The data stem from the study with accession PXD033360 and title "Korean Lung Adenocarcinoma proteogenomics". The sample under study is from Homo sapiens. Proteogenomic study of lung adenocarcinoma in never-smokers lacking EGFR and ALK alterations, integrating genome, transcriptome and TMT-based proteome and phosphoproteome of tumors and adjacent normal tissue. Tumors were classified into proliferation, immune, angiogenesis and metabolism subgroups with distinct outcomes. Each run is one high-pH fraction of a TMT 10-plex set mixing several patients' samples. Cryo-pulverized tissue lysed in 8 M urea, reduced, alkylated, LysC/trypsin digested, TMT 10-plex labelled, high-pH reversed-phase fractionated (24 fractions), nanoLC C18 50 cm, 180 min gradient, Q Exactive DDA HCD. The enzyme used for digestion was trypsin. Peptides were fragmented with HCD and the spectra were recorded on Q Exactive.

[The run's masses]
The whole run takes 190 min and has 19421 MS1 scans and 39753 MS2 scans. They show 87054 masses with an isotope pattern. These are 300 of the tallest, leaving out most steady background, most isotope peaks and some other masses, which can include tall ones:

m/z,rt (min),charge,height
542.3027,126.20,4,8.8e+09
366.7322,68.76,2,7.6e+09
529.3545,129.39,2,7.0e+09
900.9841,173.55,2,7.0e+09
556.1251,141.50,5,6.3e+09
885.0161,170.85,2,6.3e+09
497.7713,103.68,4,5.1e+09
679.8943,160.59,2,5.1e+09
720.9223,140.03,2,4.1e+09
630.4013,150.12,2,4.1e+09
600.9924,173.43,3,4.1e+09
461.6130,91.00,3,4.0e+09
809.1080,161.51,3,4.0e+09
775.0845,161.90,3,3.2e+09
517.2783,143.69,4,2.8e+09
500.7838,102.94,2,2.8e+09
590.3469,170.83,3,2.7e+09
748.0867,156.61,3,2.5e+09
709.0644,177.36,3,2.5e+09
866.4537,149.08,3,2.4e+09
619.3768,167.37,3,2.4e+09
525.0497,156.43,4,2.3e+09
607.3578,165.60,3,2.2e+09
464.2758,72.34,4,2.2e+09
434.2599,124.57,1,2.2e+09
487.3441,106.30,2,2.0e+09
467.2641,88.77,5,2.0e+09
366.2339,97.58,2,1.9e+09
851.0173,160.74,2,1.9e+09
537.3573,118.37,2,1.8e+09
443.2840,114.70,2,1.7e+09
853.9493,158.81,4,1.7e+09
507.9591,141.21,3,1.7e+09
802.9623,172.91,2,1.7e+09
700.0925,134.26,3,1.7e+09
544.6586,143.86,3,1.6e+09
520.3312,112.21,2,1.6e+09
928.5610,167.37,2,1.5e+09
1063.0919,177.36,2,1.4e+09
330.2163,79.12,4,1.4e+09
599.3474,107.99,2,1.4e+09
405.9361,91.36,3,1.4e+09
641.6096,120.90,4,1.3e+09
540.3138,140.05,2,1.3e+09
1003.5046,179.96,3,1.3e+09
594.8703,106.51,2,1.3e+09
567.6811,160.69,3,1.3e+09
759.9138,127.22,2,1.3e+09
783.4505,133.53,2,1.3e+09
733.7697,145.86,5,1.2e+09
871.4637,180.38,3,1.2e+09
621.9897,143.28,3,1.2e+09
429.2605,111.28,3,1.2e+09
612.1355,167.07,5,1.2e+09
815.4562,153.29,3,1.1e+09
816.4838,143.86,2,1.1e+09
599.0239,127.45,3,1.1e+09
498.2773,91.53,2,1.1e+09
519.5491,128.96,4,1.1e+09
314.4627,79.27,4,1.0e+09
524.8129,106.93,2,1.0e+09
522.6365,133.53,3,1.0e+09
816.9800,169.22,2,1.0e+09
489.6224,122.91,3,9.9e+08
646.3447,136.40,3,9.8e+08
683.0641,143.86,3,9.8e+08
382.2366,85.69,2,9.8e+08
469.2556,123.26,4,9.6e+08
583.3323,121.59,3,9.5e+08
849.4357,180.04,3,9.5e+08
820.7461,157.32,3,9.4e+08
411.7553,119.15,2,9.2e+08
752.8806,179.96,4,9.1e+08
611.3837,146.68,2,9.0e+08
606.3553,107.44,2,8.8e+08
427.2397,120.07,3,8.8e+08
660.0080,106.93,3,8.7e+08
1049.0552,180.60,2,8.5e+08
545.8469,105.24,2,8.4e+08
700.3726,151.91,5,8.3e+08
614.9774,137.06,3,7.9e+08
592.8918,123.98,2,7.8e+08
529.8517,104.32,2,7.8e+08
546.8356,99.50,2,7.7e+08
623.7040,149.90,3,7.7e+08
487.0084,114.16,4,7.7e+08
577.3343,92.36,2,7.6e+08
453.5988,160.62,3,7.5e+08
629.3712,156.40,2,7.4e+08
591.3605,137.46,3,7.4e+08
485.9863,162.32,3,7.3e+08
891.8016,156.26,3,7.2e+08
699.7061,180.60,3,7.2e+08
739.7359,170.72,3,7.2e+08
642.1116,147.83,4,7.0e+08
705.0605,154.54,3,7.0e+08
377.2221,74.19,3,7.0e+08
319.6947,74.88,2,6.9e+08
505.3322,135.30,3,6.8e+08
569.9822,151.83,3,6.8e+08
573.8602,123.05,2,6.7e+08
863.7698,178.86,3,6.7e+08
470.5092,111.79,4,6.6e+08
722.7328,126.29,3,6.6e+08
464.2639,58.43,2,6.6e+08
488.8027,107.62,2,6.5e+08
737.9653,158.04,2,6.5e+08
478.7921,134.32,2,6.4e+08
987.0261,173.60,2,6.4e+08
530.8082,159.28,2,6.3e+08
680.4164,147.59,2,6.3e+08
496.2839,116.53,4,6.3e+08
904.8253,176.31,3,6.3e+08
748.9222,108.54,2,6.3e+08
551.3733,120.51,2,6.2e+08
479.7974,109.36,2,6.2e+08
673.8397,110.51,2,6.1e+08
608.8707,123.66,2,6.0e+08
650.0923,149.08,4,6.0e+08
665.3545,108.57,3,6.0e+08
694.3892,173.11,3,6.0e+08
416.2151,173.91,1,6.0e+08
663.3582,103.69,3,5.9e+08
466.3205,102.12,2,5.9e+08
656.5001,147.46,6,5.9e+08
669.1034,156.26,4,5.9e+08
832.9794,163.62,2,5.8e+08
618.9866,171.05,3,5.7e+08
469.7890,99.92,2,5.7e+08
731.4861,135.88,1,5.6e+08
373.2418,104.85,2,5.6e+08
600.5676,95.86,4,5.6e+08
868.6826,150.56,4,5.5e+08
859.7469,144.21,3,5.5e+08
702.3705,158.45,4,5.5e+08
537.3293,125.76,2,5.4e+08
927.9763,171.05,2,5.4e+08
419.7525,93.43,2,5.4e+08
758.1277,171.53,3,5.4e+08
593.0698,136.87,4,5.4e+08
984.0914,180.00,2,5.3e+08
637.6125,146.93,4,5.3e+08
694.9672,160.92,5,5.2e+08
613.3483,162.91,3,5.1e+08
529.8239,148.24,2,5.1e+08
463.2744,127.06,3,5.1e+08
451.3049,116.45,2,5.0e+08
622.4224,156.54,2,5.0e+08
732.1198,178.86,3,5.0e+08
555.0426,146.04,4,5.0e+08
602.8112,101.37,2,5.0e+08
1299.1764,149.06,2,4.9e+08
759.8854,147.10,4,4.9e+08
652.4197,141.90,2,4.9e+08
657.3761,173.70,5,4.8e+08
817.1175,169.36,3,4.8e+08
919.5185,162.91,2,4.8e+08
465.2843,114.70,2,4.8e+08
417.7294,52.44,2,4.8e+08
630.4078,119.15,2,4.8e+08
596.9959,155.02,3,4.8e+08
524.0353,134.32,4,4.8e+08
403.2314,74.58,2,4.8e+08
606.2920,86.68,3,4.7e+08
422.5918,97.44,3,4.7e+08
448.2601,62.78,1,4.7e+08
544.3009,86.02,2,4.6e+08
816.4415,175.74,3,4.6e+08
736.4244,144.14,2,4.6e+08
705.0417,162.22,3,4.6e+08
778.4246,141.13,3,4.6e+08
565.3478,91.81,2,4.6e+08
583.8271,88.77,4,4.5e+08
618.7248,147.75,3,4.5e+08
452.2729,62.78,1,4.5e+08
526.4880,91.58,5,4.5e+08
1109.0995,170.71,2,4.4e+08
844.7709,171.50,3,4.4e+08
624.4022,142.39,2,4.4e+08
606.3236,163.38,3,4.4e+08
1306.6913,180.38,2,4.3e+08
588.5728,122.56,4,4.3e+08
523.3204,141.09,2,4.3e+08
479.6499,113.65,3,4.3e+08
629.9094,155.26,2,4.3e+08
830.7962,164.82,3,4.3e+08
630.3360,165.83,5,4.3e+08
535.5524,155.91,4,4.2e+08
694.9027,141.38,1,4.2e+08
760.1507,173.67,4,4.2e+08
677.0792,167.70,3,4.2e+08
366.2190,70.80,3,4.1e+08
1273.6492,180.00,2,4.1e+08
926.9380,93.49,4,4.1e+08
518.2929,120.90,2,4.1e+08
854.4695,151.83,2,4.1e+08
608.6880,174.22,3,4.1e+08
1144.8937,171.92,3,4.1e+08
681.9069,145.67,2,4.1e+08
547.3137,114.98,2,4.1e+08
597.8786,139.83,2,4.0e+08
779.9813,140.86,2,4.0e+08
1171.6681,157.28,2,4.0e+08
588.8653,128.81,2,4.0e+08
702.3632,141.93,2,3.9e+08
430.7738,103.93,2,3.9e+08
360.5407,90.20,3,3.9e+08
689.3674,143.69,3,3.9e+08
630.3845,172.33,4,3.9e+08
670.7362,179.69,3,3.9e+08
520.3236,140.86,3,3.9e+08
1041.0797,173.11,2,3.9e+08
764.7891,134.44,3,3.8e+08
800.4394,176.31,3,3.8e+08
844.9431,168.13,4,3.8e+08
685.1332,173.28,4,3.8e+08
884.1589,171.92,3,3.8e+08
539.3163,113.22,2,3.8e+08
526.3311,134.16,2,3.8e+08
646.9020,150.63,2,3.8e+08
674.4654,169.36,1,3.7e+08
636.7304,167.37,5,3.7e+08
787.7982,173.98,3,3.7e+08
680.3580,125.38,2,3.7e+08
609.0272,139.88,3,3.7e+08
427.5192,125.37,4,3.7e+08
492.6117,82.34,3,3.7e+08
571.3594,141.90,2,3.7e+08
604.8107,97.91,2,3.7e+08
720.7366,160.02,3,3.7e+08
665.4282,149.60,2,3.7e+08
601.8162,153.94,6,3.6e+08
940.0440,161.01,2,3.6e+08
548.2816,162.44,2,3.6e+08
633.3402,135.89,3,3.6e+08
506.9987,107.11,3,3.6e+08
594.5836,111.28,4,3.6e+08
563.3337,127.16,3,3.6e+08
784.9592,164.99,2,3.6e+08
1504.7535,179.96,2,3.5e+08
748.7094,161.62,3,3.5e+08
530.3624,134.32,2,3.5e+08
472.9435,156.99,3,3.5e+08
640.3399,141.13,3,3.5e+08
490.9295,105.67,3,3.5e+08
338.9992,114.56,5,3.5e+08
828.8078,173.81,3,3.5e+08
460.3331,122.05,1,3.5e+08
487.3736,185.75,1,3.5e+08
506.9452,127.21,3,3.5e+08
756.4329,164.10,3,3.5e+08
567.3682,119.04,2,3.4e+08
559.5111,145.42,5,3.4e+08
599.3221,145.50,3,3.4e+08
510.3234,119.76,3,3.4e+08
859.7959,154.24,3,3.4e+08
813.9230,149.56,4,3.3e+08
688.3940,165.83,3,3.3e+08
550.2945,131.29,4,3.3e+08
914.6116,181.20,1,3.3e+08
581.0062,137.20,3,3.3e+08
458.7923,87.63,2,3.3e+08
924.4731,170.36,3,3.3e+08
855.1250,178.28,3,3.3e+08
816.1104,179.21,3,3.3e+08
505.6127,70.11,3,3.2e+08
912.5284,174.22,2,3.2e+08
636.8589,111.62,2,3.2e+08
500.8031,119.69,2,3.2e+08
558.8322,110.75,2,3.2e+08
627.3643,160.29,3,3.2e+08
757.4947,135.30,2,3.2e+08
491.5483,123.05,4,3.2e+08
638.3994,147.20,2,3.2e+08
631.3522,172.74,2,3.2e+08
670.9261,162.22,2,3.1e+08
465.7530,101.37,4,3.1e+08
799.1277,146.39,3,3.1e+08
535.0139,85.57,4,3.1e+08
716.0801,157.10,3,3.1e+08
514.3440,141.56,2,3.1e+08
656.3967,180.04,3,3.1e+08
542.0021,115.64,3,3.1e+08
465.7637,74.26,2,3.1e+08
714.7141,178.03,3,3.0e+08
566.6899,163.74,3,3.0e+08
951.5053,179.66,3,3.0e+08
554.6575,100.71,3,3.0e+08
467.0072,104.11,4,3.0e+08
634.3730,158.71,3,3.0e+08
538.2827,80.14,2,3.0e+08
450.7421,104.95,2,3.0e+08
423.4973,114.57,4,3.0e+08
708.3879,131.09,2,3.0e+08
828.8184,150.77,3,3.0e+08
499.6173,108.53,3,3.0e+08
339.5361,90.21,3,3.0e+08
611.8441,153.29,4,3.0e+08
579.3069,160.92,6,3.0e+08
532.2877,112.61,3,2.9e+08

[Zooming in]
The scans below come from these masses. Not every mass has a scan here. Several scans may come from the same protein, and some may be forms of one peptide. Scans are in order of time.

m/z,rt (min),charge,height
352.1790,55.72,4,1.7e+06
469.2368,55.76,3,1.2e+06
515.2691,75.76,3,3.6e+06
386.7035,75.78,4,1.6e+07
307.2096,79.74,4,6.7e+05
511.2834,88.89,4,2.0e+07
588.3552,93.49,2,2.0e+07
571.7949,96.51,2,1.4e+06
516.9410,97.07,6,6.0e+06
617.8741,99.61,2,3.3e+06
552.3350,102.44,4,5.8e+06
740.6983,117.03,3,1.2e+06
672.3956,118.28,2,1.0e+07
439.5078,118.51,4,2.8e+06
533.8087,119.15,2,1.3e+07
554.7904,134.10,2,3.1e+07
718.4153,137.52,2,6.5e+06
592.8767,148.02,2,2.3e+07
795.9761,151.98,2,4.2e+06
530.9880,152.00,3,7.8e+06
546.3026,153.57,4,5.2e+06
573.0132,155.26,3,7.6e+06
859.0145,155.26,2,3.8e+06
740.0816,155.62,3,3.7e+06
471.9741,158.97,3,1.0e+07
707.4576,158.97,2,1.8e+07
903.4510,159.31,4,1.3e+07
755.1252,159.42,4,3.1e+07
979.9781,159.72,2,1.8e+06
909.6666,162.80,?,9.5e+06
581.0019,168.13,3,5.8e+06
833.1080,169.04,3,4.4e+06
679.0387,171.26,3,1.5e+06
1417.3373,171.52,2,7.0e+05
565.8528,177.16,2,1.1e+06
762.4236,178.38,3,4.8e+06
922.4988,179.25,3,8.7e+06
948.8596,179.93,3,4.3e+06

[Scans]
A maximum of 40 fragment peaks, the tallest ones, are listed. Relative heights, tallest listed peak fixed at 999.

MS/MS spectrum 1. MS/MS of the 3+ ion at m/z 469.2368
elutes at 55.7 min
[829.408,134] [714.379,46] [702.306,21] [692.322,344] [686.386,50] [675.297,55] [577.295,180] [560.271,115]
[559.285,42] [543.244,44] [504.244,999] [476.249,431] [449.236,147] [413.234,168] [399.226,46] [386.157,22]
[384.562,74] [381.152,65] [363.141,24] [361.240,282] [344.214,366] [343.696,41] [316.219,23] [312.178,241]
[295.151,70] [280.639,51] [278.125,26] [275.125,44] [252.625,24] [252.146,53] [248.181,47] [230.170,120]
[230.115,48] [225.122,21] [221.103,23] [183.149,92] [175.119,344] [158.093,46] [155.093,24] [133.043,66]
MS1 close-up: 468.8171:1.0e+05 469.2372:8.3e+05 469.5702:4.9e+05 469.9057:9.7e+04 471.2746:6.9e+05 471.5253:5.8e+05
Top candidate: [TMT6plex]-NC[Carbamidomethyl]PIDQHHR
Certainty: 99%
Matched peaks: y1 175.119, y2 312.178, y3 449.236, y3++ 225.122, y4 577.295, y5 692.322, b1 344.214, b2 504.244, b4 714.379, b5 829.408, y1-NH3 158.093, y2-NH3 295.151, y4-H2O 559.285, y4-NH3 560.271, y4-NH3++ 280.639, y5-NH3 675.297, a1 316.219, a2 476.249, a4 686.386, int. HH 275.125, int. DQH 381.152, imm C(cam) 133.043, intact tag 230.170

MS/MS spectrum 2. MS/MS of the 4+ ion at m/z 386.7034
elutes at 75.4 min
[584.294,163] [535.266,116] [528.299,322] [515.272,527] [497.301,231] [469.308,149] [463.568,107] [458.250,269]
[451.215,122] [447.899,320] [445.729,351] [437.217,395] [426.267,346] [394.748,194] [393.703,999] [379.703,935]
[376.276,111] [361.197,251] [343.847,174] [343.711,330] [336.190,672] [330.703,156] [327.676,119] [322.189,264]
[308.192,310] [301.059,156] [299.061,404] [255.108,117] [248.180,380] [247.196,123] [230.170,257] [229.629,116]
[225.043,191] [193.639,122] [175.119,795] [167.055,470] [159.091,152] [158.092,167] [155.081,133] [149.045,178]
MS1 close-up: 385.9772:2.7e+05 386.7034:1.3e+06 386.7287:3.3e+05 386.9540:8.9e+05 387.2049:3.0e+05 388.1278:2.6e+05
Top candidate: [TMT6plex]-RGAEDDRGPWR
Certainty: 99%
Matched peaks: y1 175.119, y2 361.197, y3 458.250, y3++ 229.629, y4 515.272, y5++ 336.190, y6++ 393.703, y7++ 451.215, b1++ 193.639, b4++ 322.189, b5++ 379.703, b6++ 437.217, b7+++ 343.847, y1-NH3 158.092, y5-NH3++ 327.676, b2-NH3 426.267, b3-NH3 497.301, b8-NH3++ 535.266, int. GP 155.081, imm W 159.091, intact tag 230.170

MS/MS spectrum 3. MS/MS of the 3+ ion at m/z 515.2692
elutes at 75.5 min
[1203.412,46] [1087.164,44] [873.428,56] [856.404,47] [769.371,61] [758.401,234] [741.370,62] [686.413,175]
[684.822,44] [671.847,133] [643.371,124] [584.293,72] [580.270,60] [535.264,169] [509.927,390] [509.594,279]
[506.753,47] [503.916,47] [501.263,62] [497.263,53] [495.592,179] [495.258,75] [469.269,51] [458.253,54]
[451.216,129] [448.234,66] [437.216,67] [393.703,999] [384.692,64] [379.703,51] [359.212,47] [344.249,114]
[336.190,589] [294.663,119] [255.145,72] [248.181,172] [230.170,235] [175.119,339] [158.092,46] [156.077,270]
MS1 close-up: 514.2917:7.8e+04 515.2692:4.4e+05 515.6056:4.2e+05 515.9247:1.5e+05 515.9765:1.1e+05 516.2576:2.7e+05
Same neutral mass as scan 2, at another charge and at about the same time. Shared peaks include scan 2's b5++, b6++, y1, y3, y5++, y6++ and y7++.
Top candidate: [TMT6plex]-RGAEDDRGPWR
Certainty: 98%
Matched peaks: y1 175.119, y3 458.253, y5++ 336.190, y6++ 393.703, y7++ 451.216, b4 643.371, b5 758.401, b5++ 379.703, b6 873.428, b6++ 437.216, y1-NH3 158.092, y4-H2O 497.263, y6-NH3 769.371, b5-NH3 741.370, b6-NH3 856.404, b7-NH3++ 506.753, b8-NH3++ 535.264, p-NH3+++ 509.594, intact tag 230.170, p-NH3+++ isotope 509.927

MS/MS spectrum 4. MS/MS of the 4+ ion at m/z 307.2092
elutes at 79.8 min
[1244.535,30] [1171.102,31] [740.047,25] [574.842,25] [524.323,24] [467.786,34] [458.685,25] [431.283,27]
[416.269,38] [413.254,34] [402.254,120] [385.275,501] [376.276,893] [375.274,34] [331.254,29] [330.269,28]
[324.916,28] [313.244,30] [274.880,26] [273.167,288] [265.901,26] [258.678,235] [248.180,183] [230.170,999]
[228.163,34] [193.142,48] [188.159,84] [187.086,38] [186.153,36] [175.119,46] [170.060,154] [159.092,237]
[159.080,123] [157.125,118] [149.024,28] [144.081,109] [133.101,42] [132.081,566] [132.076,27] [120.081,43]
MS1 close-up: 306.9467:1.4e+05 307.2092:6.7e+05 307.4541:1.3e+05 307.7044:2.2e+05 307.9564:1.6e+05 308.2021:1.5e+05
Top candidate: no peptide assigned

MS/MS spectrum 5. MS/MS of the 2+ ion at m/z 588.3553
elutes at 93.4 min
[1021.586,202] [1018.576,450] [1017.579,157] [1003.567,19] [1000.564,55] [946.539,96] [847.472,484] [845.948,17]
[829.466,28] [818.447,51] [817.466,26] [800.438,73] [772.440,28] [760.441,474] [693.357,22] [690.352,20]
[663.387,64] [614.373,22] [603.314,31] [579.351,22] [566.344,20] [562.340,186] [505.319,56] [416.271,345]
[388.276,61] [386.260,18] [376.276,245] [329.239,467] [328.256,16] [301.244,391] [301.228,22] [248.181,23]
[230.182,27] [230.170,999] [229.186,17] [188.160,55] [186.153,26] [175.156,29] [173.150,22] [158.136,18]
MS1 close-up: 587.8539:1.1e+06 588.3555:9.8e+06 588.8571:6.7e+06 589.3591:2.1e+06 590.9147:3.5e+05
Top candidate: [TMT6plex]-VSPTGEK[TMT6plex]
Certainty: 99%
Matched peaks: y1 376.276, y2 505.319, y3 562.340, y4 663.387, y5 760.441, y6 847.472, b1 329.239, b2 416.271, b4 614.373, b6 800.438, y6-H2O 829.466, a1 301.244, a2 388.276, a6 772.440, p-H2O++ 579.351, intact tag 230.170

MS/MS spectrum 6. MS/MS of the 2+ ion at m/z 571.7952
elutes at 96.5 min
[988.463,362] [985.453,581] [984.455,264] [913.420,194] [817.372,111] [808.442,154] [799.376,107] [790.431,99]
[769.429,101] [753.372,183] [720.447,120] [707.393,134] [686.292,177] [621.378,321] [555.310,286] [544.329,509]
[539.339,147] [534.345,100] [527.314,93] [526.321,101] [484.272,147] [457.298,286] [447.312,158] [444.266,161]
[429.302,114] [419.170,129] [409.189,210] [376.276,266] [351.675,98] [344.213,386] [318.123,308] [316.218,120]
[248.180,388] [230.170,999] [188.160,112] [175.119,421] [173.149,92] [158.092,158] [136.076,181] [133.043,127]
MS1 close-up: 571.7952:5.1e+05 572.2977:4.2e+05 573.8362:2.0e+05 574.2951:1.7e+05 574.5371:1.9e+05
Top candidate: [TMT6plex]-NLSYTC[Carbamidomethyl]R
Certainty: 99%
Matched peaks: y1 175.119, y5 686.292, y6 799.376, b1 344.213, b2 457.298, b3 544.329, b4 707.393, b5 808.442, y1-NH3 158.092, y2-NH3 318.123, y3-NH3 419.170, b3-H2O 526.321, b5-H2O 790.431, a1 316.218, a2 429.302, imm C(cam) 133.043, imm Y 136.076, intact tag 230.170

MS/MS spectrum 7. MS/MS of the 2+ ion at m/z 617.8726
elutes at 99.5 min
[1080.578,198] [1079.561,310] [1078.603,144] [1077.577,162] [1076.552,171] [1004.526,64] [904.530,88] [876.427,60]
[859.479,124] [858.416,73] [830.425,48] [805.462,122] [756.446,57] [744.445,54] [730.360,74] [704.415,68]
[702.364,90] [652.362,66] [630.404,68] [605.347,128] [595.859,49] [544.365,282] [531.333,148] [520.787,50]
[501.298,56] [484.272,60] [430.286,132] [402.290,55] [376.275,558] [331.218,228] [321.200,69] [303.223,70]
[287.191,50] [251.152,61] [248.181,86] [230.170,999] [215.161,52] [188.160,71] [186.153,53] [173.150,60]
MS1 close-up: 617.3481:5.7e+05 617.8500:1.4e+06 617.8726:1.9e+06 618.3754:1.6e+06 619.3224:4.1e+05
Top candidate: [TMT6plex]-TVTVNDK[TMT6plex]
Certainty: 99%
Matched peaks: y1 376.275, y3 605.347, y4 704.415, y5 805.462, y6 904.530, b1 331.218, b2 430.286, b3 531.333, b4 630.404, b5 744.445, b6 859.479, a1 303.223, a2 402.290, intact tag 230.170

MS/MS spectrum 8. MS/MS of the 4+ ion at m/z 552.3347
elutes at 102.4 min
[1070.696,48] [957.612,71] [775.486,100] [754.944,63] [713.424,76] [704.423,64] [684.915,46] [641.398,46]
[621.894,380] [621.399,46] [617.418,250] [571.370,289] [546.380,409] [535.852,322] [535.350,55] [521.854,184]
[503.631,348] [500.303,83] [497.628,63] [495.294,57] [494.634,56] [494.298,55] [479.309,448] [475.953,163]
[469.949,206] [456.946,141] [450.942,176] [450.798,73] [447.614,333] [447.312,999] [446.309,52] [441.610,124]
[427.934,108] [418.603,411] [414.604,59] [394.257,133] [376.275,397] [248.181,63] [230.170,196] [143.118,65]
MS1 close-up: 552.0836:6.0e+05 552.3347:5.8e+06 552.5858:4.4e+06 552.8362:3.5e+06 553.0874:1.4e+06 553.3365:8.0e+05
Top candidate: [TMT6plex]-EK[TMT6plex]AGLLATLQ[Deamidated]DTQK[TMT6plex] isolated at M+2
Certainty: 30%
Runners-up: [TMT6plex]-EK[TMT6plex]AGLLATLQDTQ[Deamidated]K[TMT6plex] isolated at M+2 (25%); none of these (45%)
Matched peaks (first sequence): y1 376.275, b3++ 394.257, b5 957.612, b5++ 479.309, b6 1070.696, b6++ 535.852, b7++ 571.370, b8++ 621.894, intact tag 230.170

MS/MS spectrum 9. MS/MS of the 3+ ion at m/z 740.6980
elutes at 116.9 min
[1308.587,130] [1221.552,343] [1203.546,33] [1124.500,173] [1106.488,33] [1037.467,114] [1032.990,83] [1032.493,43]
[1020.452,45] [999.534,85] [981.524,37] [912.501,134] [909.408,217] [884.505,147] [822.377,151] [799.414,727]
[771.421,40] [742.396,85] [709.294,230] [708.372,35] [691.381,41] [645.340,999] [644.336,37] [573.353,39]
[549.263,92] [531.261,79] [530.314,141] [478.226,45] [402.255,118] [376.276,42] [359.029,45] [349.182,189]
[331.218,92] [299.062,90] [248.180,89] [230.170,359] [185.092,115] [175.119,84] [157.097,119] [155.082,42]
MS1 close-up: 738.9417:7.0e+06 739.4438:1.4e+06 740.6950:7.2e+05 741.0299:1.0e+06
Top candidate: [TMT6plex]-TAQDPGISPSQSLC[Carbamidomethyl]AESSR
Certainty: 99%
Matched peaks: y1 175.119, y3 349.182, y4 478.226, y5 549.263, y6 709.294, y7 822.377, y8 909.408, y9 1037.467, y10 1124.500, y11 1221.552, y12 1308.587, b1 331.218, b2 402.255, b3 530.314, b4 645.340, b5 742.396, b6 799.414, b7 912.501, b8 999.534, y10-H2O 1106.488, y11-H2O 1203.546, b8-H2O 981.524, a6 771.421, a7 884.505, int. PG 155.082, int. SP-CO 157.097, int. SP 185.092, intact tag 230.170

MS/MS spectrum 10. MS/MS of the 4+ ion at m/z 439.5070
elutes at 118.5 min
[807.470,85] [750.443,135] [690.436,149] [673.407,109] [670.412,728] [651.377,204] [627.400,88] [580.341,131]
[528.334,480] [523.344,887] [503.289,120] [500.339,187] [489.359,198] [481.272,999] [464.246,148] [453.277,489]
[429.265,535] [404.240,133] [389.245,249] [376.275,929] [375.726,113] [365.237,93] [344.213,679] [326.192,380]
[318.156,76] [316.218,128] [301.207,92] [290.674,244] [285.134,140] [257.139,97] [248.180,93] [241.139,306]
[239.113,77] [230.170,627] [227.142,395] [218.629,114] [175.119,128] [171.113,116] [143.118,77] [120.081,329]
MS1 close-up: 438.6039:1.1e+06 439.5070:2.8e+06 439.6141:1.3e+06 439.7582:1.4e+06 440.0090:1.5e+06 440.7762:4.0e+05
Top candidate: [TMT6plex]-NHVAVPTHFFK[TMT6plex]
Certainty: 99%
Matched peaks: y1 376.275, y2 523.344, y3 670.412, y4 807.470, y4++ 404.240, y6++ 503.289, b1 344.213, b2 481.272, b2++ 241.139, b3 580.341, b3++ 290.674, b4 651.377, b4++ 326.192, b5 750.443, b5++ 375.726, b2-NH3 464.246, a1 316.218, a2 453.277, int. VA-CO 143.118, int. VA 171.113, int. TH 239.113, int. HF-CO 257.139, int. HF 285.134, imm F 120.081, intact tag 230.170

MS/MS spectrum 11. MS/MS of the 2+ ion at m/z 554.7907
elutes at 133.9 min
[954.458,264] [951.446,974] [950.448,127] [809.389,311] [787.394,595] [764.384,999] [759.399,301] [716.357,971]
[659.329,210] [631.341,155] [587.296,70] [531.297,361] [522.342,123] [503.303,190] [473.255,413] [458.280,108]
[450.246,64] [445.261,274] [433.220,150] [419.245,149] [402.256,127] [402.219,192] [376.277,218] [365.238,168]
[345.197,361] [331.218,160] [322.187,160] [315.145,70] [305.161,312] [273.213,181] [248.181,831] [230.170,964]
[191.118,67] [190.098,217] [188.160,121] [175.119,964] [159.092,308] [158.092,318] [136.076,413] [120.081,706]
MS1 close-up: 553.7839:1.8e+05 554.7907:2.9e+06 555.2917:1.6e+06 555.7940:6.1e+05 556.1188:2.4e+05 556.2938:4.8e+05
Top candidate: [TMT6plex]-DGAWGAFR
Certainty: 99%
Matched peaks: y1 175.119, y2 322.187, y4 450.246, y7 764.384, b1 345.197, b2 402.219, b3 473.255, b4 659.329, b5 716.357, b6 787.394, y1-NH3 158.092, y2-NH3 305.161, y4-NH3 433.220, a3 445.261, a4 631.341, a6 759.399, int. GAW 315.145, imm F 120.081, imm W 159.092, intact tag 230.170

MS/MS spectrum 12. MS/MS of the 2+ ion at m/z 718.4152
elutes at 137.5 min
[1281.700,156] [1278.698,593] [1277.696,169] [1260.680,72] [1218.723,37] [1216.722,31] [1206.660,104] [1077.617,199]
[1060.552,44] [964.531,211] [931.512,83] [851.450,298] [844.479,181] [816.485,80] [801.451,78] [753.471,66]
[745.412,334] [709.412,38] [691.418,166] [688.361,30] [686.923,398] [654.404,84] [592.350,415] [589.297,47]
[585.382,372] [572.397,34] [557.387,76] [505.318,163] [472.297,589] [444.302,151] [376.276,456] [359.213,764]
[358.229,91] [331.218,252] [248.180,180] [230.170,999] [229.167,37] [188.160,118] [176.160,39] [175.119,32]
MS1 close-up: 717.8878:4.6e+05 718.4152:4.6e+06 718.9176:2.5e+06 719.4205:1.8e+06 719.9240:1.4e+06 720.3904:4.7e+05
Top candidate: [TMT6plex]-ELLC[Carbamidomethyl]VSEK[TMT6plex]
Certainty: 99%
Matched peaks: y1 376.276, y2 505.318, y3 592.350, y4 691.418, y5 851.450, y6 964.531, y7 1077.617, b1 359.213, b2 472.297, b3 585.382, b4 745.412, b5 844.479, b6 931.512, b7 1060.552, a1 331.218, a2 444.302, a3 557.387, a5 816.485, p-H2O++ 709.412, intact tag 230.170

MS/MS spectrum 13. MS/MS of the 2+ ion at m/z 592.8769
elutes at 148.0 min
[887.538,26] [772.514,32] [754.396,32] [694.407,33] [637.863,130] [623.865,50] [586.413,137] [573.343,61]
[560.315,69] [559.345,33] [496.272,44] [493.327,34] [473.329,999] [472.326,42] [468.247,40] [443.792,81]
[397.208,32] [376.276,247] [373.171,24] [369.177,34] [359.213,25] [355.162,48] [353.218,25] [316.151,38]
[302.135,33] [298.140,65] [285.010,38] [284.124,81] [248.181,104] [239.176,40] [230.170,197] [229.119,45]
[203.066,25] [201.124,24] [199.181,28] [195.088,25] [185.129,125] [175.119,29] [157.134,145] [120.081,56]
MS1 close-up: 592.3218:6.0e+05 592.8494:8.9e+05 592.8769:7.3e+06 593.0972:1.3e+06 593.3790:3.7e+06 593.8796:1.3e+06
Top candidate: ALIDSVIPK[TMT6plex]
Certainty: 99%
Matched peaks: y1 376.276, y2 473.329, y3 586.413, y5 772.514, y6 887.538, b2 185.129, b7-H2O 694.407, a2 157.134, int. ID-CO 201.124, int. DS 203.066, int. ID 229.119, int. DSV-H2O 284.124, int. IDS-H2O 298.140, int. DSV 302.135, int. IDS 316.151, intact tag 230.170

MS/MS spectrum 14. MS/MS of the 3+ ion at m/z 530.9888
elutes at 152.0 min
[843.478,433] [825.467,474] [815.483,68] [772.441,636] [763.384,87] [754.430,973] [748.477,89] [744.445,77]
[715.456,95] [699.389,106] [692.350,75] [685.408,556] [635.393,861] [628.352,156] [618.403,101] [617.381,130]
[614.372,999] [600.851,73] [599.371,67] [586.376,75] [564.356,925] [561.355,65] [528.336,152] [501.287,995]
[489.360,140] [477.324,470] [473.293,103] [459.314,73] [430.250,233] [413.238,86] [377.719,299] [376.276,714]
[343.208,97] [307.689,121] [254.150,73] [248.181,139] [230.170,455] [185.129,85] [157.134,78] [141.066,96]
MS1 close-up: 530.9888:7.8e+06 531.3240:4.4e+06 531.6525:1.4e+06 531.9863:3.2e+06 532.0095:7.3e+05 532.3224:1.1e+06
Top candidate: [TMT6plex]-AEALASAIASTK[TMT6plex]
Certainty: 99%
Matched peaks: y1 376.276, y2 477.324, y3 564.356, y4 635.393, y5 748.477, b2 430.250, b3 501.287, b4 614.372, b5 685.408, b6 772.441, b7 843.478, y2-H2O 459.314, y4-H2O 617.381, b6-H2O 754.430, b7-H2O 825.467, a3 473.293, a4 586.376, a6 744.445, a7 815.483, int. AL-CO 157.134, int. AL 185.129, intact tag 230.170
Probably co-isolated: [TMT6plex]-M[Oxidation]ISDAIPELK[TMT6plex], charge 3, m/z 530.98; its peaks: y2 489.360, y3 618.403, b4 692.350, y4 715.456, b5 763.384

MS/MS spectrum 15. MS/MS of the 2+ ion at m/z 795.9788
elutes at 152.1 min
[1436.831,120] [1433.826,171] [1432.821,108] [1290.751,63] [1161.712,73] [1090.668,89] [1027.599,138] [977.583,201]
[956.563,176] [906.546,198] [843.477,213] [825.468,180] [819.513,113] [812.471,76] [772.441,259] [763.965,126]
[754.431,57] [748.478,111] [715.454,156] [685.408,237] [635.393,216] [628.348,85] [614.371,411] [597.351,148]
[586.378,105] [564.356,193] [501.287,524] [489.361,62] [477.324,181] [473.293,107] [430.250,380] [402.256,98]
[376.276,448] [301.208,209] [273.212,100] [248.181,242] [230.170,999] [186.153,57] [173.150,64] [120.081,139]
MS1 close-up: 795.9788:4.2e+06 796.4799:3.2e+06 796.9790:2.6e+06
The same neutral mass as scan 14, in a different charge state and at about the same time. Shared peaks include scan 14's b5, b6, b7, y1, y2, y3, y4 and y5.
Top candidate: [TMT6plex]-AEALASAIASTK[TMT6plex]
Certainty: 99%
Matched peaks: y1 376.276, y2 477.324, y3 564.356, y4 635.393, y5 748.478, y6 819.513, y7 906.546, y8 977.583, y9 1090.668, y10 1161.712, y11 1290.751, b1 301.208, b2 430.250, b3 501.287, b4 614.371, b5 685.408, b6 772.441, b7 843.477, b8 956.563, b9 1027.599, b6-H2O 754.431, b7-H2O 825.468, a1 273.212, a2 402.256, a3 473.293, a4 586.378, intact tag 230.170

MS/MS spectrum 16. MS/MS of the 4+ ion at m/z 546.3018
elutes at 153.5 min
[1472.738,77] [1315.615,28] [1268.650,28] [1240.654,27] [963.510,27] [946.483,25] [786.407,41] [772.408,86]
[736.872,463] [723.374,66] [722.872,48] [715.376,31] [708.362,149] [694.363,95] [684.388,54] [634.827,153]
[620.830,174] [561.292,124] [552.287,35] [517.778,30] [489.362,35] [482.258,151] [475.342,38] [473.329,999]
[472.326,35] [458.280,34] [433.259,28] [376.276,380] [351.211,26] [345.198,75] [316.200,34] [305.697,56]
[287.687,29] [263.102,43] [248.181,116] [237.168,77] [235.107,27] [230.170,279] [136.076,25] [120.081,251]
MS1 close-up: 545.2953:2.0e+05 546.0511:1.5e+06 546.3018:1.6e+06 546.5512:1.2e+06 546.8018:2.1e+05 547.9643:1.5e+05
Top candidate: [TMT6plex]-DLSRFDASFFGVHPK[TMT6plex] isolated at M+1
Certainty: 99%
Matched peaks: y1 376.276, y2 473.329, y2++ 237.168, y3++ 305.697, b1 345.198, b2 458.280, b4++ 351.211, b6 963.510, b6++ 482.258, b7++ 517.778, b8++ 561.292, b9 1268.650, b9++ 634.827, b10++ 708.362, b11 1472.738, b11++ 736.872, b12++ 786.407, b4-NH3 684.388, b6-NH3 946.483, b8-H2O++ 552.287, a9 1240.654, int. SF 235.107, int. FD 263.102, imm F 120.081, intact tag 230.170

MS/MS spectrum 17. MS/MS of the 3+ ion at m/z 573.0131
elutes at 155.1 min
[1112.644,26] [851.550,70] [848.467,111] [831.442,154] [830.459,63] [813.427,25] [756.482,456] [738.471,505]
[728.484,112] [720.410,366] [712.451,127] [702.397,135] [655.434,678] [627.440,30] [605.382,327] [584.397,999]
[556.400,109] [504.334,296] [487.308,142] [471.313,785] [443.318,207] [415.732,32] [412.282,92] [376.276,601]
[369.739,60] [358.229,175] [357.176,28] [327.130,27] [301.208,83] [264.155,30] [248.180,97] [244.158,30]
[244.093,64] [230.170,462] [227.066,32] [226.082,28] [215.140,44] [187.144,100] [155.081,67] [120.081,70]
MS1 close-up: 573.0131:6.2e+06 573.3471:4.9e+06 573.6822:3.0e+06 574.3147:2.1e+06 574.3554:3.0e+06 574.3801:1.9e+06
Top candidate: [TMT6plex]-AGLLATLQDTQK[TMT6plex]
Certainty: 99%
Matched peaks: y1 376.276, y2 504.334, y3 605.382, y4 720.410, y5 848.467, b1 301.208, b2 358.229, b3 471.313, b4 584.397, b5 655.434, b6 756.482, b9 1112.644, y2-NH3 487.308, y2-NH3++ 244.158, y4-H2O 702.397, y5-H2O 830.459, y5-NH3 831.442, y5-H2O++ 415.732, b6-H2O 738.471, b7-H2O 851.550, a3 443.318, a4 556.400, a5 627.440, a6 728.484, int. TL-CO 187.144, int. TL 215.140, int. QD 244.093, int. LQD 357.176, intact tag 230.170

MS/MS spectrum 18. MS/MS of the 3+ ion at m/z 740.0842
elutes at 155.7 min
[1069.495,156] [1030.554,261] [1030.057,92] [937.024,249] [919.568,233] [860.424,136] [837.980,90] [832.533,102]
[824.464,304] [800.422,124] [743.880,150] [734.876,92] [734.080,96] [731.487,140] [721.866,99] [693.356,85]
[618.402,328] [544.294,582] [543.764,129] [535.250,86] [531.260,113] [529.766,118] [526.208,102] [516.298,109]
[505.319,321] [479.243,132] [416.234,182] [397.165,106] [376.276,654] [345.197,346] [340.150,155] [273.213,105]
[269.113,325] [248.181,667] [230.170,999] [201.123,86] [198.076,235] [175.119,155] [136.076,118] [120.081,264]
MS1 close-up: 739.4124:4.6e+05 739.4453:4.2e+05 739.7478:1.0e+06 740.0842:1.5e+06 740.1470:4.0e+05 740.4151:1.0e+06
Top candidate: [TMT6plex]-DAQPC[Carbamidomethyl]REVISTLLEK[TMT6plex] isolated at M+1
Certainty: 99%
Matched peaks: y1 376.276, y2 505.319, y3 618.402, y4 731.487, y5 832.533, y6 919.568, y14++ 937.024, b1 345.197, b2 416.234, b3 544.294, b6++ 479.243, b7++ 543.764, b10++ 693.356, b11++ 743.880, b12++ 800.422, b7-NH3 1069.495, b7-NH3++ 535.250, b11-H2O++ 734.876, a3 516.298, p-NH3+++ 734.080, int. IS 201.123, intact tag 230.170

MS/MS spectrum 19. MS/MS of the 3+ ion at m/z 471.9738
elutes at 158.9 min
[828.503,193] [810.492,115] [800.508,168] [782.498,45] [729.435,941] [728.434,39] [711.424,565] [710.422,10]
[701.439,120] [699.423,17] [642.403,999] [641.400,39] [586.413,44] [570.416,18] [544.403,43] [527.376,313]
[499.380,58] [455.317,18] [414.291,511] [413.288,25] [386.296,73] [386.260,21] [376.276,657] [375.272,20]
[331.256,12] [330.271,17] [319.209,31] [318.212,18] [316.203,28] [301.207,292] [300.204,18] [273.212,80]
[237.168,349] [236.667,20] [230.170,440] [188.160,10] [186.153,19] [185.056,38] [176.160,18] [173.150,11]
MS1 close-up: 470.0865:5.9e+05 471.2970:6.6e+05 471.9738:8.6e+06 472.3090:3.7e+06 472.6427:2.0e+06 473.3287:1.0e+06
Relative to scan 13, the neutral mass is about 229.16 Da heavier. The peaks in common include that scan's y1 and y3. Shifted by that mass: scan 13's b2 to 414.291.
Top candidate: [TMT6plex]-ALIDSVIPK[TMT6plex]
Certainty: 99%
Matched peaks: y1 376.276, y2++ 237.168, y3 586.413, b1 301.207, b2 414.291, b3 527.376, b4 642.403, b5 729.435, b6 828.503, y2-H2O 455.317, b5-H2O 711.424, b6-H2O 810.492, a1 273.212, a2 386.296, a3 499.380, a5 701.439, a6 800.508, intact tag 230.170

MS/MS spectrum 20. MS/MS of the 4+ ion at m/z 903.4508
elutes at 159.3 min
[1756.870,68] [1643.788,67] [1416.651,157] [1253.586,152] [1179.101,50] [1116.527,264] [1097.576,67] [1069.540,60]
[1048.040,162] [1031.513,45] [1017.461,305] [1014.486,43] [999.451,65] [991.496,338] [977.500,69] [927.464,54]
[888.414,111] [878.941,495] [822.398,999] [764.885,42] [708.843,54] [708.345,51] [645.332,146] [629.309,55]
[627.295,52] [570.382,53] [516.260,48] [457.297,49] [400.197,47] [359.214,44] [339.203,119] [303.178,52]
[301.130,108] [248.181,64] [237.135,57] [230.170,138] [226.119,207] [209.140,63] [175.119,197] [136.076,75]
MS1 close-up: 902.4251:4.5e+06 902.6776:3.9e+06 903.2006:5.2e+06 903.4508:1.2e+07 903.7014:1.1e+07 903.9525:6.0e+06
Top candidate: [TMT6plex]-EC[Carbamidomethyl]LERNPETGLDLPQLVYHVENEGAAGVDR isolated at M+1
Certainty: 99%
Matched peaks: y1 175.119, y7 645.332, y9 888.414, y10 1017.461, y11 1116.527, y12 1253.586, y12++ 627.295, y13 1416.651, b1 359.214, b6 1031.513, b6++ 516.260, b8++ 629.309, b10++ 708.345, b11++ 764.885, b12 1643.788, b12++ 822.398, b13 1756.870, b13++ 878.941, b14++ 927.464, b15++ 991.496, b16++ 1048.040, b17++ 1097.576, b18++ 1179.101, y10-H2O 999.451, b6-NH3 1014.486, int. HV-CO 209.140, int. PQ 226.119, int. HV 237.135, int. YH 301.130, int. LPQ 339.203, int. ERN 400.197, imm Y 136.076, intact tag 230.170, b10++ isotope 708.843

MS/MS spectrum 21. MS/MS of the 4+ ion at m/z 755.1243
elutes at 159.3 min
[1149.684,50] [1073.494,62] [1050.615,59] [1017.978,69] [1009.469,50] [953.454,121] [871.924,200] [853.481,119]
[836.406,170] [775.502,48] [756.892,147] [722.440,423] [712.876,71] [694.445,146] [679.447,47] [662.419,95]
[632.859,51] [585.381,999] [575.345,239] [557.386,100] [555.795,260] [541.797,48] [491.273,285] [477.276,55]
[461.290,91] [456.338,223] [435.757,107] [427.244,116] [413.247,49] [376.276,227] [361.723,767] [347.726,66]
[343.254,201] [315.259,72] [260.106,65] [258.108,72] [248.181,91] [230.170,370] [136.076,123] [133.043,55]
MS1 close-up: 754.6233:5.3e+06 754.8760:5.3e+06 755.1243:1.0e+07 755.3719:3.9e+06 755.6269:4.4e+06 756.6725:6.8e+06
Top candidate: [TMT6plex]-LIEHMQEYAC[Carbamidomethyl]SC[Carbamidomethyl]DVEEIFRK[TMT6plex] isolated at M+2
Certainty: 99%
Matched peaks: y1 376.276, y3 679.447, y5++ 461.290, y6 1050.615, y7 1149.684, y7++ 575.345, y8++ 632.859, y9++ 712.876, y11++ 836.406, y12++ 871.924, y13++ 953.454, y14++ 1017.978, b1 343.254, b2 456.338, b3 585.381, b4 722.440, b4++ 361.723, b5 853.481, b5++ 427.244, b6++ 491.273, b7++ 555.795, y3-NH3 662.419, y4-NH3 775.502, y14-NH3++ 1009.469, y15-NH3++ 1073.494, a1 315.259, a3 557.386, a4 694.445, int. QE 258.108, int. MQ 260.106, imm C(cam) 133.043, imm Y 136.076, intact tag 230.170

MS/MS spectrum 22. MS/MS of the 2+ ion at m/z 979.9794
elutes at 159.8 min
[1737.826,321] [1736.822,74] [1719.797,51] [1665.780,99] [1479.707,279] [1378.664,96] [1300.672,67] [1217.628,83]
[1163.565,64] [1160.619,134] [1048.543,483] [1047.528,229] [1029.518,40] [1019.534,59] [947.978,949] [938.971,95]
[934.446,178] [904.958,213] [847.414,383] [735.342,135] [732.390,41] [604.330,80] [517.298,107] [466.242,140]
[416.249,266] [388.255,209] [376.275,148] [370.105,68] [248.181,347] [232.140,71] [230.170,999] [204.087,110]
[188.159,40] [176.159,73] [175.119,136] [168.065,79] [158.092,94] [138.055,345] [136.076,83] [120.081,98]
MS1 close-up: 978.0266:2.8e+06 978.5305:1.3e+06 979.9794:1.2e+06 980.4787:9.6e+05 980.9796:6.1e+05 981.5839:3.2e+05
Top candidate: [TMT6plex]-WTSQDSLLGM[Oxidation]EFSGR
Certainty: 99%
Matched peaks: y1 175.119, y2 232.140, y4 466.242, b1 416.249, b2 517.298, b3 604.330, b4 732.390, b5 847.414, b6 934.446, b7 1047.528, b8 1160.619, b9 1217.628, y1-NH3 158.092, y7-CH4SO 735.342, y10-CH4SO 1048.543, y11-CH4SO 1163.565, y13-CH4SO 1378.664, y14-CH4SO 1479.707, b7-H2O 1029.518, b10-CH4SO 1300.672, a1 388.255, a7 1019.534, p-CH4SO++ 947.978, imm F 120.081, intact tag 230.170

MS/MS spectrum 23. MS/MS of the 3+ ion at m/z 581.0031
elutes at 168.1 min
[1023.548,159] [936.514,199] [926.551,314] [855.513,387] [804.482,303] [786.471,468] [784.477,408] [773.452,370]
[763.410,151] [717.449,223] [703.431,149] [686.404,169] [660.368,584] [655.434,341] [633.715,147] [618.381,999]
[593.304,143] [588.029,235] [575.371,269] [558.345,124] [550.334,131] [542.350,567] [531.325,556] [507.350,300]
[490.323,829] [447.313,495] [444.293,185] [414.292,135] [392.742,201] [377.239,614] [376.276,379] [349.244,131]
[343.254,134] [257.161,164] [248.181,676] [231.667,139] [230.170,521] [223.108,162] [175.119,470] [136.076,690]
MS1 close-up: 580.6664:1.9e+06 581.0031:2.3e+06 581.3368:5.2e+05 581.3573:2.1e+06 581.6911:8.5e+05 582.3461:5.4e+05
Top candidate: [TMT6plex]-FIQVSYLESGIVR isolated at M+1
Certainty: 99%
Matched peaks: y1 175.119, y4 444.293, y5 531.325, y6 660.368, y7 773.452, y8 936.514, y9 1023.548, b1 377.239, b2 490.323, b3 618.381, b4 717.449, b5 804.482, y2-NH3 257.161, b5-H2O 786.471, a1 349.244, imm Y 136.076, intact tag 230.170

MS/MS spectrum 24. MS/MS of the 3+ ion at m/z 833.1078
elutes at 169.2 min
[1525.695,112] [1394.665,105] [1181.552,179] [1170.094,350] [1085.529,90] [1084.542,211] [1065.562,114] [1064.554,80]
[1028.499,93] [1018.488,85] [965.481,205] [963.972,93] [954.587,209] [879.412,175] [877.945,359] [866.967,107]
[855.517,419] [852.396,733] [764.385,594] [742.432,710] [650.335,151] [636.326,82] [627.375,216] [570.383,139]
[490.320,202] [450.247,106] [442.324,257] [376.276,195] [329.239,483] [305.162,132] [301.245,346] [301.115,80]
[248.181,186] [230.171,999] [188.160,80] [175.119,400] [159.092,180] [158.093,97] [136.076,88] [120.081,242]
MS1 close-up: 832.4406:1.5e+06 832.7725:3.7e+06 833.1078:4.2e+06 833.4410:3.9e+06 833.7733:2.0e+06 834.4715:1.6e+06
Top candidate: [TMT6plex]-VLQGDLVMNVYRDGAWGAFR isolated at M+1
Certainty: 99%
Matched peaks: y1 175.119, y4 450.247, y5 636.326, y7 764.385, y8 879.412, y15++ 877.945, y17++ 963.972, y19++ 1084.542, b1 329.239, b2 442.324, b3 570.383, b5 742.432, b6 855.517, b7 954.587, b13++ 866.967, y1-NH3 158.093, y2-NH3 305.162, y9-NH3 1018.488, y10-NH3 1181.552, y12-NH3 1394.665, y13-NH3 1525.695, a1 301.245, int. QGD 301.115, imm F 120.081, imm Y 136.076, imm W 159.092, intact tag 230.171

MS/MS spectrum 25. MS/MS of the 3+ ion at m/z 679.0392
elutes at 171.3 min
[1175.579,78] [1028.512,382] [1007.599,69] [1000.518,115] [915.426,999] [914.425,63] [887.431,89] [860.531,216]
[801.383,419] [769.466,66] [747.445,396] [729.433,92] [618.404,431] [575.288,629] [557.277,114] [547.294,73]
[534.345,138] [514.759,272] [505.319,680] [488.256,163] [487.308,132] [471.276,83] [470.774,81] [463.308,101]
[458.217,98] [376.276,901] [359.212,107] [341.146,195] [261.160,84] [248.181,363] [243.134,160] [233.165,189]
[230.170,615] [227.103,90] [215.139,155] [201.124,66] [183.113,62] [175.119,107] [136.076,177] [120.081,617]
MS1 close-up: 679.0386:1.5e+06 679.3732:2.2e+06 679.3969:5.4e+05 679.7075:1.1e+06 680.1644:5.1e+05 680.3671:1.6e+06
Top candidate: [TMT6plex]-EESPENLFLELEK[TMT6plex]
Certainty: 99%
Matched peaks: y1 376.276, y2 505.319, y3 618.404, y4 747.445, y5 860.531, y6 1007.599, b1 359.212, b2 488.256, b3 575.288, b5 801.383, b6 915.426, b7 1028.512, b8 1175.579, y2-H2O 487.308, y4-H2O 729.433, b3-H2O 557.277, a3 547.294, a6 887.431, a7 1000.518, int. LE-CO 215.139, int. PE 227.103, int. LF-CO 233.165, int. LE 243.134, int. LF 261.160, int. PEN 341.146, imm F 120.081, intact tag 230.170

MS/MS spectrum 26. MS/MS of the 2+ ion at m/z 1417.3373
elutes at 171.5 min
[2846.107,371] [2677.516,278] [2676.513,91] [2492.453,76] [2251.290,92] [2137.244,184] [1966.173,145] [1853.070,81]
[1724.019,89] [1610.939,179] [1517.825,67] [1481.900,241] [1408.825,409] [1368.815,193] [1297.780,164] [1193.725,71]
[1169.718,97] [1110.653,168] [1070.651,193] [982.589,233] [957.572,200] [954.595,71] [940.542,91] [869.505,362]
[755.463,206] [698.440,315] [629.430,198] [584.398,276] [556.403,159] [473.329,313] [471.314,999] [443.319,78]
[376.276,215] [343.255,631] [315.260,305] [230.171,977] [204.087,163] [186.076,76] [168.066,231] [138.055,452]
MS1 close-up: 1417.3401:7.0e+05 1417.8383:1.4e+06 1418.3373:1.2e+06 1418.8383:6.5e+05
Top candidate: [TMT6plex]-LQLNGNLQLELAQVLAQERPK[TMT6plex]
Certainty: 99%
Matched peaks: y1 376.276, y2 473.329, y3 629.430, y6 957.572, y7 1070.651, y8 1169.718, y9 1297.780, y10 1368.815, y11 1481.900, y12 1610.939, y13 1724.019, b1 343.255, b2 471.314, b3 584.398, b4 698.440, b5 755.463, b6 869.505, b7 982.589, b8 1110.653, y6-NH3 940.542, a1 315.260, a2 443.319, a3 556.403, a7 954.595, p-NH3++ 1408.825, intact tag 230.171

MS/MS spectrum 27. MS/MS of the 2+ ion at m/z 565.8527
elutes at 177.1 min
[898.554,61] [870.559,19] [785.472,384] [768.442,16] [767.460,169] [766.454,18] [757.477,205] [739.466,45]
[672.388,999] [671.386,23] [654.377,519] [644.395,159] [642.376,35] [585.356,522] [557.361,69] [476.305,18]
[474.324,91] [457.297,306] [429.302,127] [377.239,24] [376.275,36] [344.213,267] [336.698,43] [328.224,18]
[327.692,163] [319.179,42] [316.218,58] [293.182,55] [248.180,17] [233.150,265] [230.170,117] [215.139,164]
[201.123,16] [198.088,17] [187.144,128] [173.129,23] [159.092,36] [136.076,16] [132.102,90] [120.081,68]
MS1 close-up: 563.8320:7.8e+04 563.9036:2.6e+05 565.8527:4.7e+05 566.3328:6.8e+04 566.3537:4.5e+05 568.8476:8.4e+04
Top candidate: [TMT6plex]-NLQSLITL
Certainty: 99%
Matched peaks: y1 132.102, y2 233.150, b1 344.213, b2 457.297, b3 585.356, b4 672.388, b5 785.472, b6 898.554, y2-H2O 215.139, y3-H2O 328.224, b4-H2O 654.377, b5-H2O 767.460, b5-NH3 768.442, a1 316.218, a2 429.302, a3 557.361, a4 644.395, a5 757.477, a6 870.559, int. SL-CO 173.129, int. SL 201.123, intact tag 230.170

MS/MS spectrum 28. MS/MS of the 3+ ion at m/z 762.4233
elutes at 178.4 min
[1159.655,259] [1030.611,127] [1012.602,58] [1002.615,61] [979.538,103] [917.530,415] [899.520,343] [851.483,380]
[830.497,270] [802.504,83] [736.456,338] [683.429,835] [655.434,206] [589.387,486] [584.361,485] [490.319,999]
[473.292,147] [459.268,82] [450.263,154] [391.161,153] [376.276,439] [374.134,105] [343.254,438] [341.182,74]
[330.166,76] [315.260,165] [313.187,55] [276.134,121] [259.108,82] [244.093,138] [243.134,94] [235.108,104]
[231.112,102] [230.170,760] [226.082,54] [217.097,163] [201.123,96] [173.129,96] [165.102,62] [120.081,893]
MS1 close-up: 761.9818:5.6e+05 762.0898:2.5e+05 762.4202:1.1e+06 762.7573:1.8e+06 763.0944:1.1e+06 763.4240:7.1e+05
Top candidate: [TMT6plex]-LPSGVFSLEFQDFVNK[TMT6plex]
Certainty: 99%
Matched peaks: y1 376.276, y2 490.319, y3 589.387, y4 736.456, y5 851.483, y6 979.538, b1 343.254, b4 584.361, b5 683.429, b6 830.497, b7 917.530, b8 1030.611, b9 1159.655, y2-NH3 473.292, b7-H2O 899.520, b8-H2O 1012.602, a1 315.260, a5 655.434, a6 802.504, a8 1002.615, int. SL-CO 173.129, int. SL 201.123, int. FS-H2O 217.097, int. FS 235.108, int. LE 243.134, int. QD 244.093, int. FQ 276.134, int. SLE 330.166, int. PSGV 341.182, int. FQD 391.161, imm F 120.081, intact tag 230.170

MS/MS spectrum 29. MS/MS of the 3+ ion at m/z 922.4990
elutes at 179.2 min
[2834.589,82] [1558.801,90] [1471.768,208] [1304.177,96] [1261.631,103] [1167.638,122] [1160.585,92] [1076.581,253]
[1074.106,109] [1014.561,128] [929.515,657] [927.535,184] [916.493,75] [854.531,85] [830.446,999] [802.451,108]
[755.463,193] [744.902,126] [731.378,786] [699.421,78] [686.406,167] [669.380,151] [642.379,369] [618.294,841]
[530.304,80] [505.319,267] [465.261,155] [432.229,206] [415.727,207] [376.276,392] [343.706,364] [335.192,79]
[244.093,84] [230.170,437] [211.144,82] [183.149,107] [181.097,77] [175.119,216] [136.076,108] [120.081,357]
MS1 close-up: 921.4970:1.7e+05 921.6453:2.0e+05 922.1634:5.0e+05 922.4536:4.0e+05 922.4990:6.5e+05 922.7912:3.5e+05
Top candidate: [TMT6plex]-SDADLVVFLSPLTTFQDQLNRR isolated at M+1
Certainty: 90%
Matched peaks: y1 175.119, y5 686.406, y5++ 343.706, y12++ 744.902, y18++ 1074.106, b2 432.229, b4 618.294, b5 731.378, b6 830.446, b7 929.515, b8 1076.581, y5-NH3 669.380, y5-NH3++ 335.192, y9-NH3 1160.585, y10-NH3 1261.631, y12-NH3 1471.768, y13-NH3 1558.801, a6 802.451, p-NH3+++ 916.493, int. PL-CO 183.149, int. PL 211.144, int. QD 244.093, imm F 120.081, intact tag 230.170

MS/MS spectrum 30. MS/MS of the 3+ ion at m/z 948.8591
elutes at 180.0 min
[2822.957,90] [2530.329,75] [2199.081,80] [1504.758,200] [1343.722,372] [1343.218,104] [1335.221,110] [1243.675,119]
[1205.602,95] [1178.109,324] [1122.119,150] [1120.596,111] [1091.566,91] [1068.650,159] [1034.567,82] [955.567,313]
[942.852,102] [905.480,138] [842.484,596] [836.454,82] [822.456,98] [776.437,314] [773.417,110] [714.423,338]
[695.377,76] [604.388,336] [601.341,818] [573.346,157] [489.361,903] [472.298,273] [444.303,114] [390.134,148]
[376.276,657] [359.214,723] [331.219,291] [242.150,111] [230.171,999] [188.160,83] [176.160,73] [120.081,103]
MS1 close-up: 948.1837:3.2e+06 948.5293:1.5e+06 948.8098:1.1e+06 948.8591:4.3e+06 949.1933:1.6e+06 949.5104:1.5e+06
Top candidate: [TMT6plex]-ELELQILTEAIRNWEGDDIK[TMT6plex] isolated at M+1
Certainty: 99%
Matched peaks: y1 376.276, y2 489.361, y3 604.388, y5 776.437, y6 905.480, y7 1091.566, y8 1205.602, y11++ 773.417, y17++ 1122.119, b1 359.214, b2 472.298, b3 601.341, b4 714.423, b5 842.484, b6 955.567, b7 1068.650, b15++ 1034.567, b17++ 1120.596, b18++ 1178.109, a1 331.219, a2 444.303, a3 573.346, p-NH3+++ 942.852, int. LQ 242.150, intact tag 230.171

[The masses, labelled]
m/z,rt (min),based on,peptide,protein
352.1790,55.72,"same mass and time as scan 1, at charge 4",[TMT6plex]-NC[Carbamidomethyl]PIDQHHR,NR2F2 (or a close relative)
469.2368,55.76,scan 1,[TMT6plex]-NC[Carbamidomethyl]PIDQHHR,NR2F2 (or a close relative)
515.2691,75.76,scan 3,[TMT6plex]-RGAEDDRGPWR,EIF3A
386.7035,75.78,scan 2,[TMT6plex]-RGAEDDRGPWR,EIF3A
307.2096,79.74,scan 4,not assigned,-
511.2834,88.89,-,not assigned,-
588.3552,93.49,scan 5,[TMT6plex]-VSPTGEK[TMT6plex],NDUFS6
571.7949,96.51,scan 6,[TMT6plex]-NLSYTC[Carbamidomethyl]R,NR2F2 (or a close relative)
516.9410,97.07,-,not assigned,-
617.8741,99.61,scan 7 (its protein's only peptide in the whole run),[TMT6plex]-TVTVNDK[TMT6plex],MYO9B (rests on one peptide)
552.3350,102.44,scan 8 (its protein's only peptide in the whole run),[TMT6plex]-EK[TMT6plex]AGLLATLQ[Deamidated]DTQK[TMT6plex] isolated at M+2 (only a guess),"BICD2, if the peptide is right (rests on one peptide)"
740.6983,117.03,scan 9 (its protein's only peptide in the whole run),[TMT6plex]-TAQDPGISPSQSLC[Carbamidomethyl]AESSR,CCM2 (rests on one peptide)
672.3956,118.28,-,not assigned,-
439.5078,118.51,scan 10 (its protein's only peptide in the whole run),[TMT6plex]-NHVAVPTHFFK[TMT6plex],ENDOG (rests on one peptide)
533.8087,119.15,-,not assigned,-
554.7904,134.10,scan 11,[TMT6plex]-DGAWGAFR,FASN
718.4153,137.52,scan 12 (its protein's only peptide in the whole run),[TMT6plex]-ELLC[Carbamidomethyl]VSEK[TMT6plex],INPP1 (rests on one peptide)
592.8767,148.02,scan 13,ALIDSVIPK[TMT6plex],CASP1 (or a close relative)
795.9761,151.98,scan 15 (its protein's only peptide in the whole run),[TMT6plex]-AEALASAIASTK[TMT6plex],ARMC1 (rests on one peptide)
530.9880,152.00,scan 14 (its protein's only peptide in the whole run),[TMT6plex]-AEALASAIASTK[TMT6plex],ARMC1 (rests on one peptide)
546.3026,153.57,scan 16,[TMT6plex]-DLSRFDASFFGVHPK[TMT6plex] isolated at M+1,FASN
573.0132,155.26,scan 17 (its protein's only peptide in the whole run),[TMT6plex]-AGLLATLQDTQK[TMT6plex],BICD2 (rests on one peptide)
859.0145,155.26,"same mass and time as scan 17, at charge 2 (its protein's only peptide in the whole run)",[TMT6plex]-AGLLATLQDTQK[TMT6plex],BICD2 (rests on one peptide)
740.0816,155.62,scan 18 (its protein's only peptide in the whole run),[TMT6plex]-DAQPC[Carbamidomethyl]REVISTLLEK[TMT6plex] isolated at M+1,MYO9B (rests on one peptide)
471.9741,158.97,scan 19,[TMT6plex]-ALIDSVIPK[TMT6plex],CASP1 (or a close relative)
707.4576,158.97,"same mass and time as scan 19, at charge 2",[TMT6plex]-ALIDSVIPK[TMT6plex],CASP1 (or a close relative)
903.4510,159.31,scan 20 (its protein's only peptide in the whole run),[TMT6plex]-EC[Carbamidomethyl]LERNPETGLDLPQLVYHVENEGAAGVDR isolated at M+1,INPP1 (rests on one peptide)
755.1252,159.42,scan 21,[TMT6plex]-LIEHMQEYAC[Carbamidomethyl]SC[Carbamidomethyl]DVEEIFRK[TMT6plex] isolated at M+2,CASP1
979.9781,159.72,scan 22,[TMT6plex]-WTSQDSLLGM[Oxidation]EFSGR,FASN
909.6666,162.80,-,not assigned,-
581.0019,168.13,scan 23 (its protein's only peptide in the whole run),[TMT6plex]-FIQVSYLESGIVR isolated at M+1,MYO9B (rests on one peptide)
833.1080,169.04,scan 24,[TMT6plex]-VLQGDLVMNVYRDGAWGAFR isolated at M+1,FASN
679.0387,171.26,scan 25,[TMT6plex]-EESPENLFLELEK[TMT6plex],VIRMA
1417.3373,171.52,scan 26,[TMT6plex]-LQLNGNLQLELAQVLAQERPK[TMT6plex],FASN
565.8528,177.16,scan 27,[TMT6plex]-NLQSLITL,VIRMA
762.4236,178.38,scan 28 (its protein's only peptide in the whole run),[TMT6plex]-LPSGVFSLEFQDFVNK[TMT6plex],MAP2K1 (rests on one peptide)
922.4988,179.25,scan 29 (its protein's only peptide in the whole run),[TMT6plex]-SDADLVVFLSPLTTFQDQLNRR isolated at M+1,OAS1 (rests on one peptide)
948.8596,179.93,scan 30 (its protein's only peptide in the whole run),[TMT6plex]-ELELQILTEAIRNWEGDDIK[TMT6plex] isolated at M+1,ARHGEF7 (rests on one peptide)

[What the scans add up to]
- Scans 1 and 6: 2 peptides of COUP transcription factor 2 (NR2F2, P24468). These scans cover residues 110-116 and 120-128 of its 414 residues. Each could also come from a close relative.
- Scans 7, 18 and 23: 3 peptides of Unconventional myosin-IXb (MYO9B, Q13459). These scans cover residues 299-311, 458-464 and 909-923 of its 2157 residues.
- Scans 11, 16, 22, 24 and 26: 5 peptides of Fatty acid synthase (FASN, P49327). These scans cover residues 56-70, 1188-1208, 1496-1515 and 1592-1606 of its 2511 residues.
- Scans 12 and 20: 2 peptides of Inositol polyphosphate 1-phosphatase (INPP1, P49441). These scans cover residues 7-14 and 336-365 of its 399 residues.
- Scans 13, 19 and 21: 2 peptides of Caspase-1 (CASP1, P29466). These scans cover residues 56-64 and 353-372 of its 404 residues. 1 of the peptides could also come from a close relative.
- Scans 25 and 27: 2 peptides of Protein virilizer homolog (VIRMA, Q69YN4). These scans cover residues 821-828 and 1446-1458 of its 1812 residues.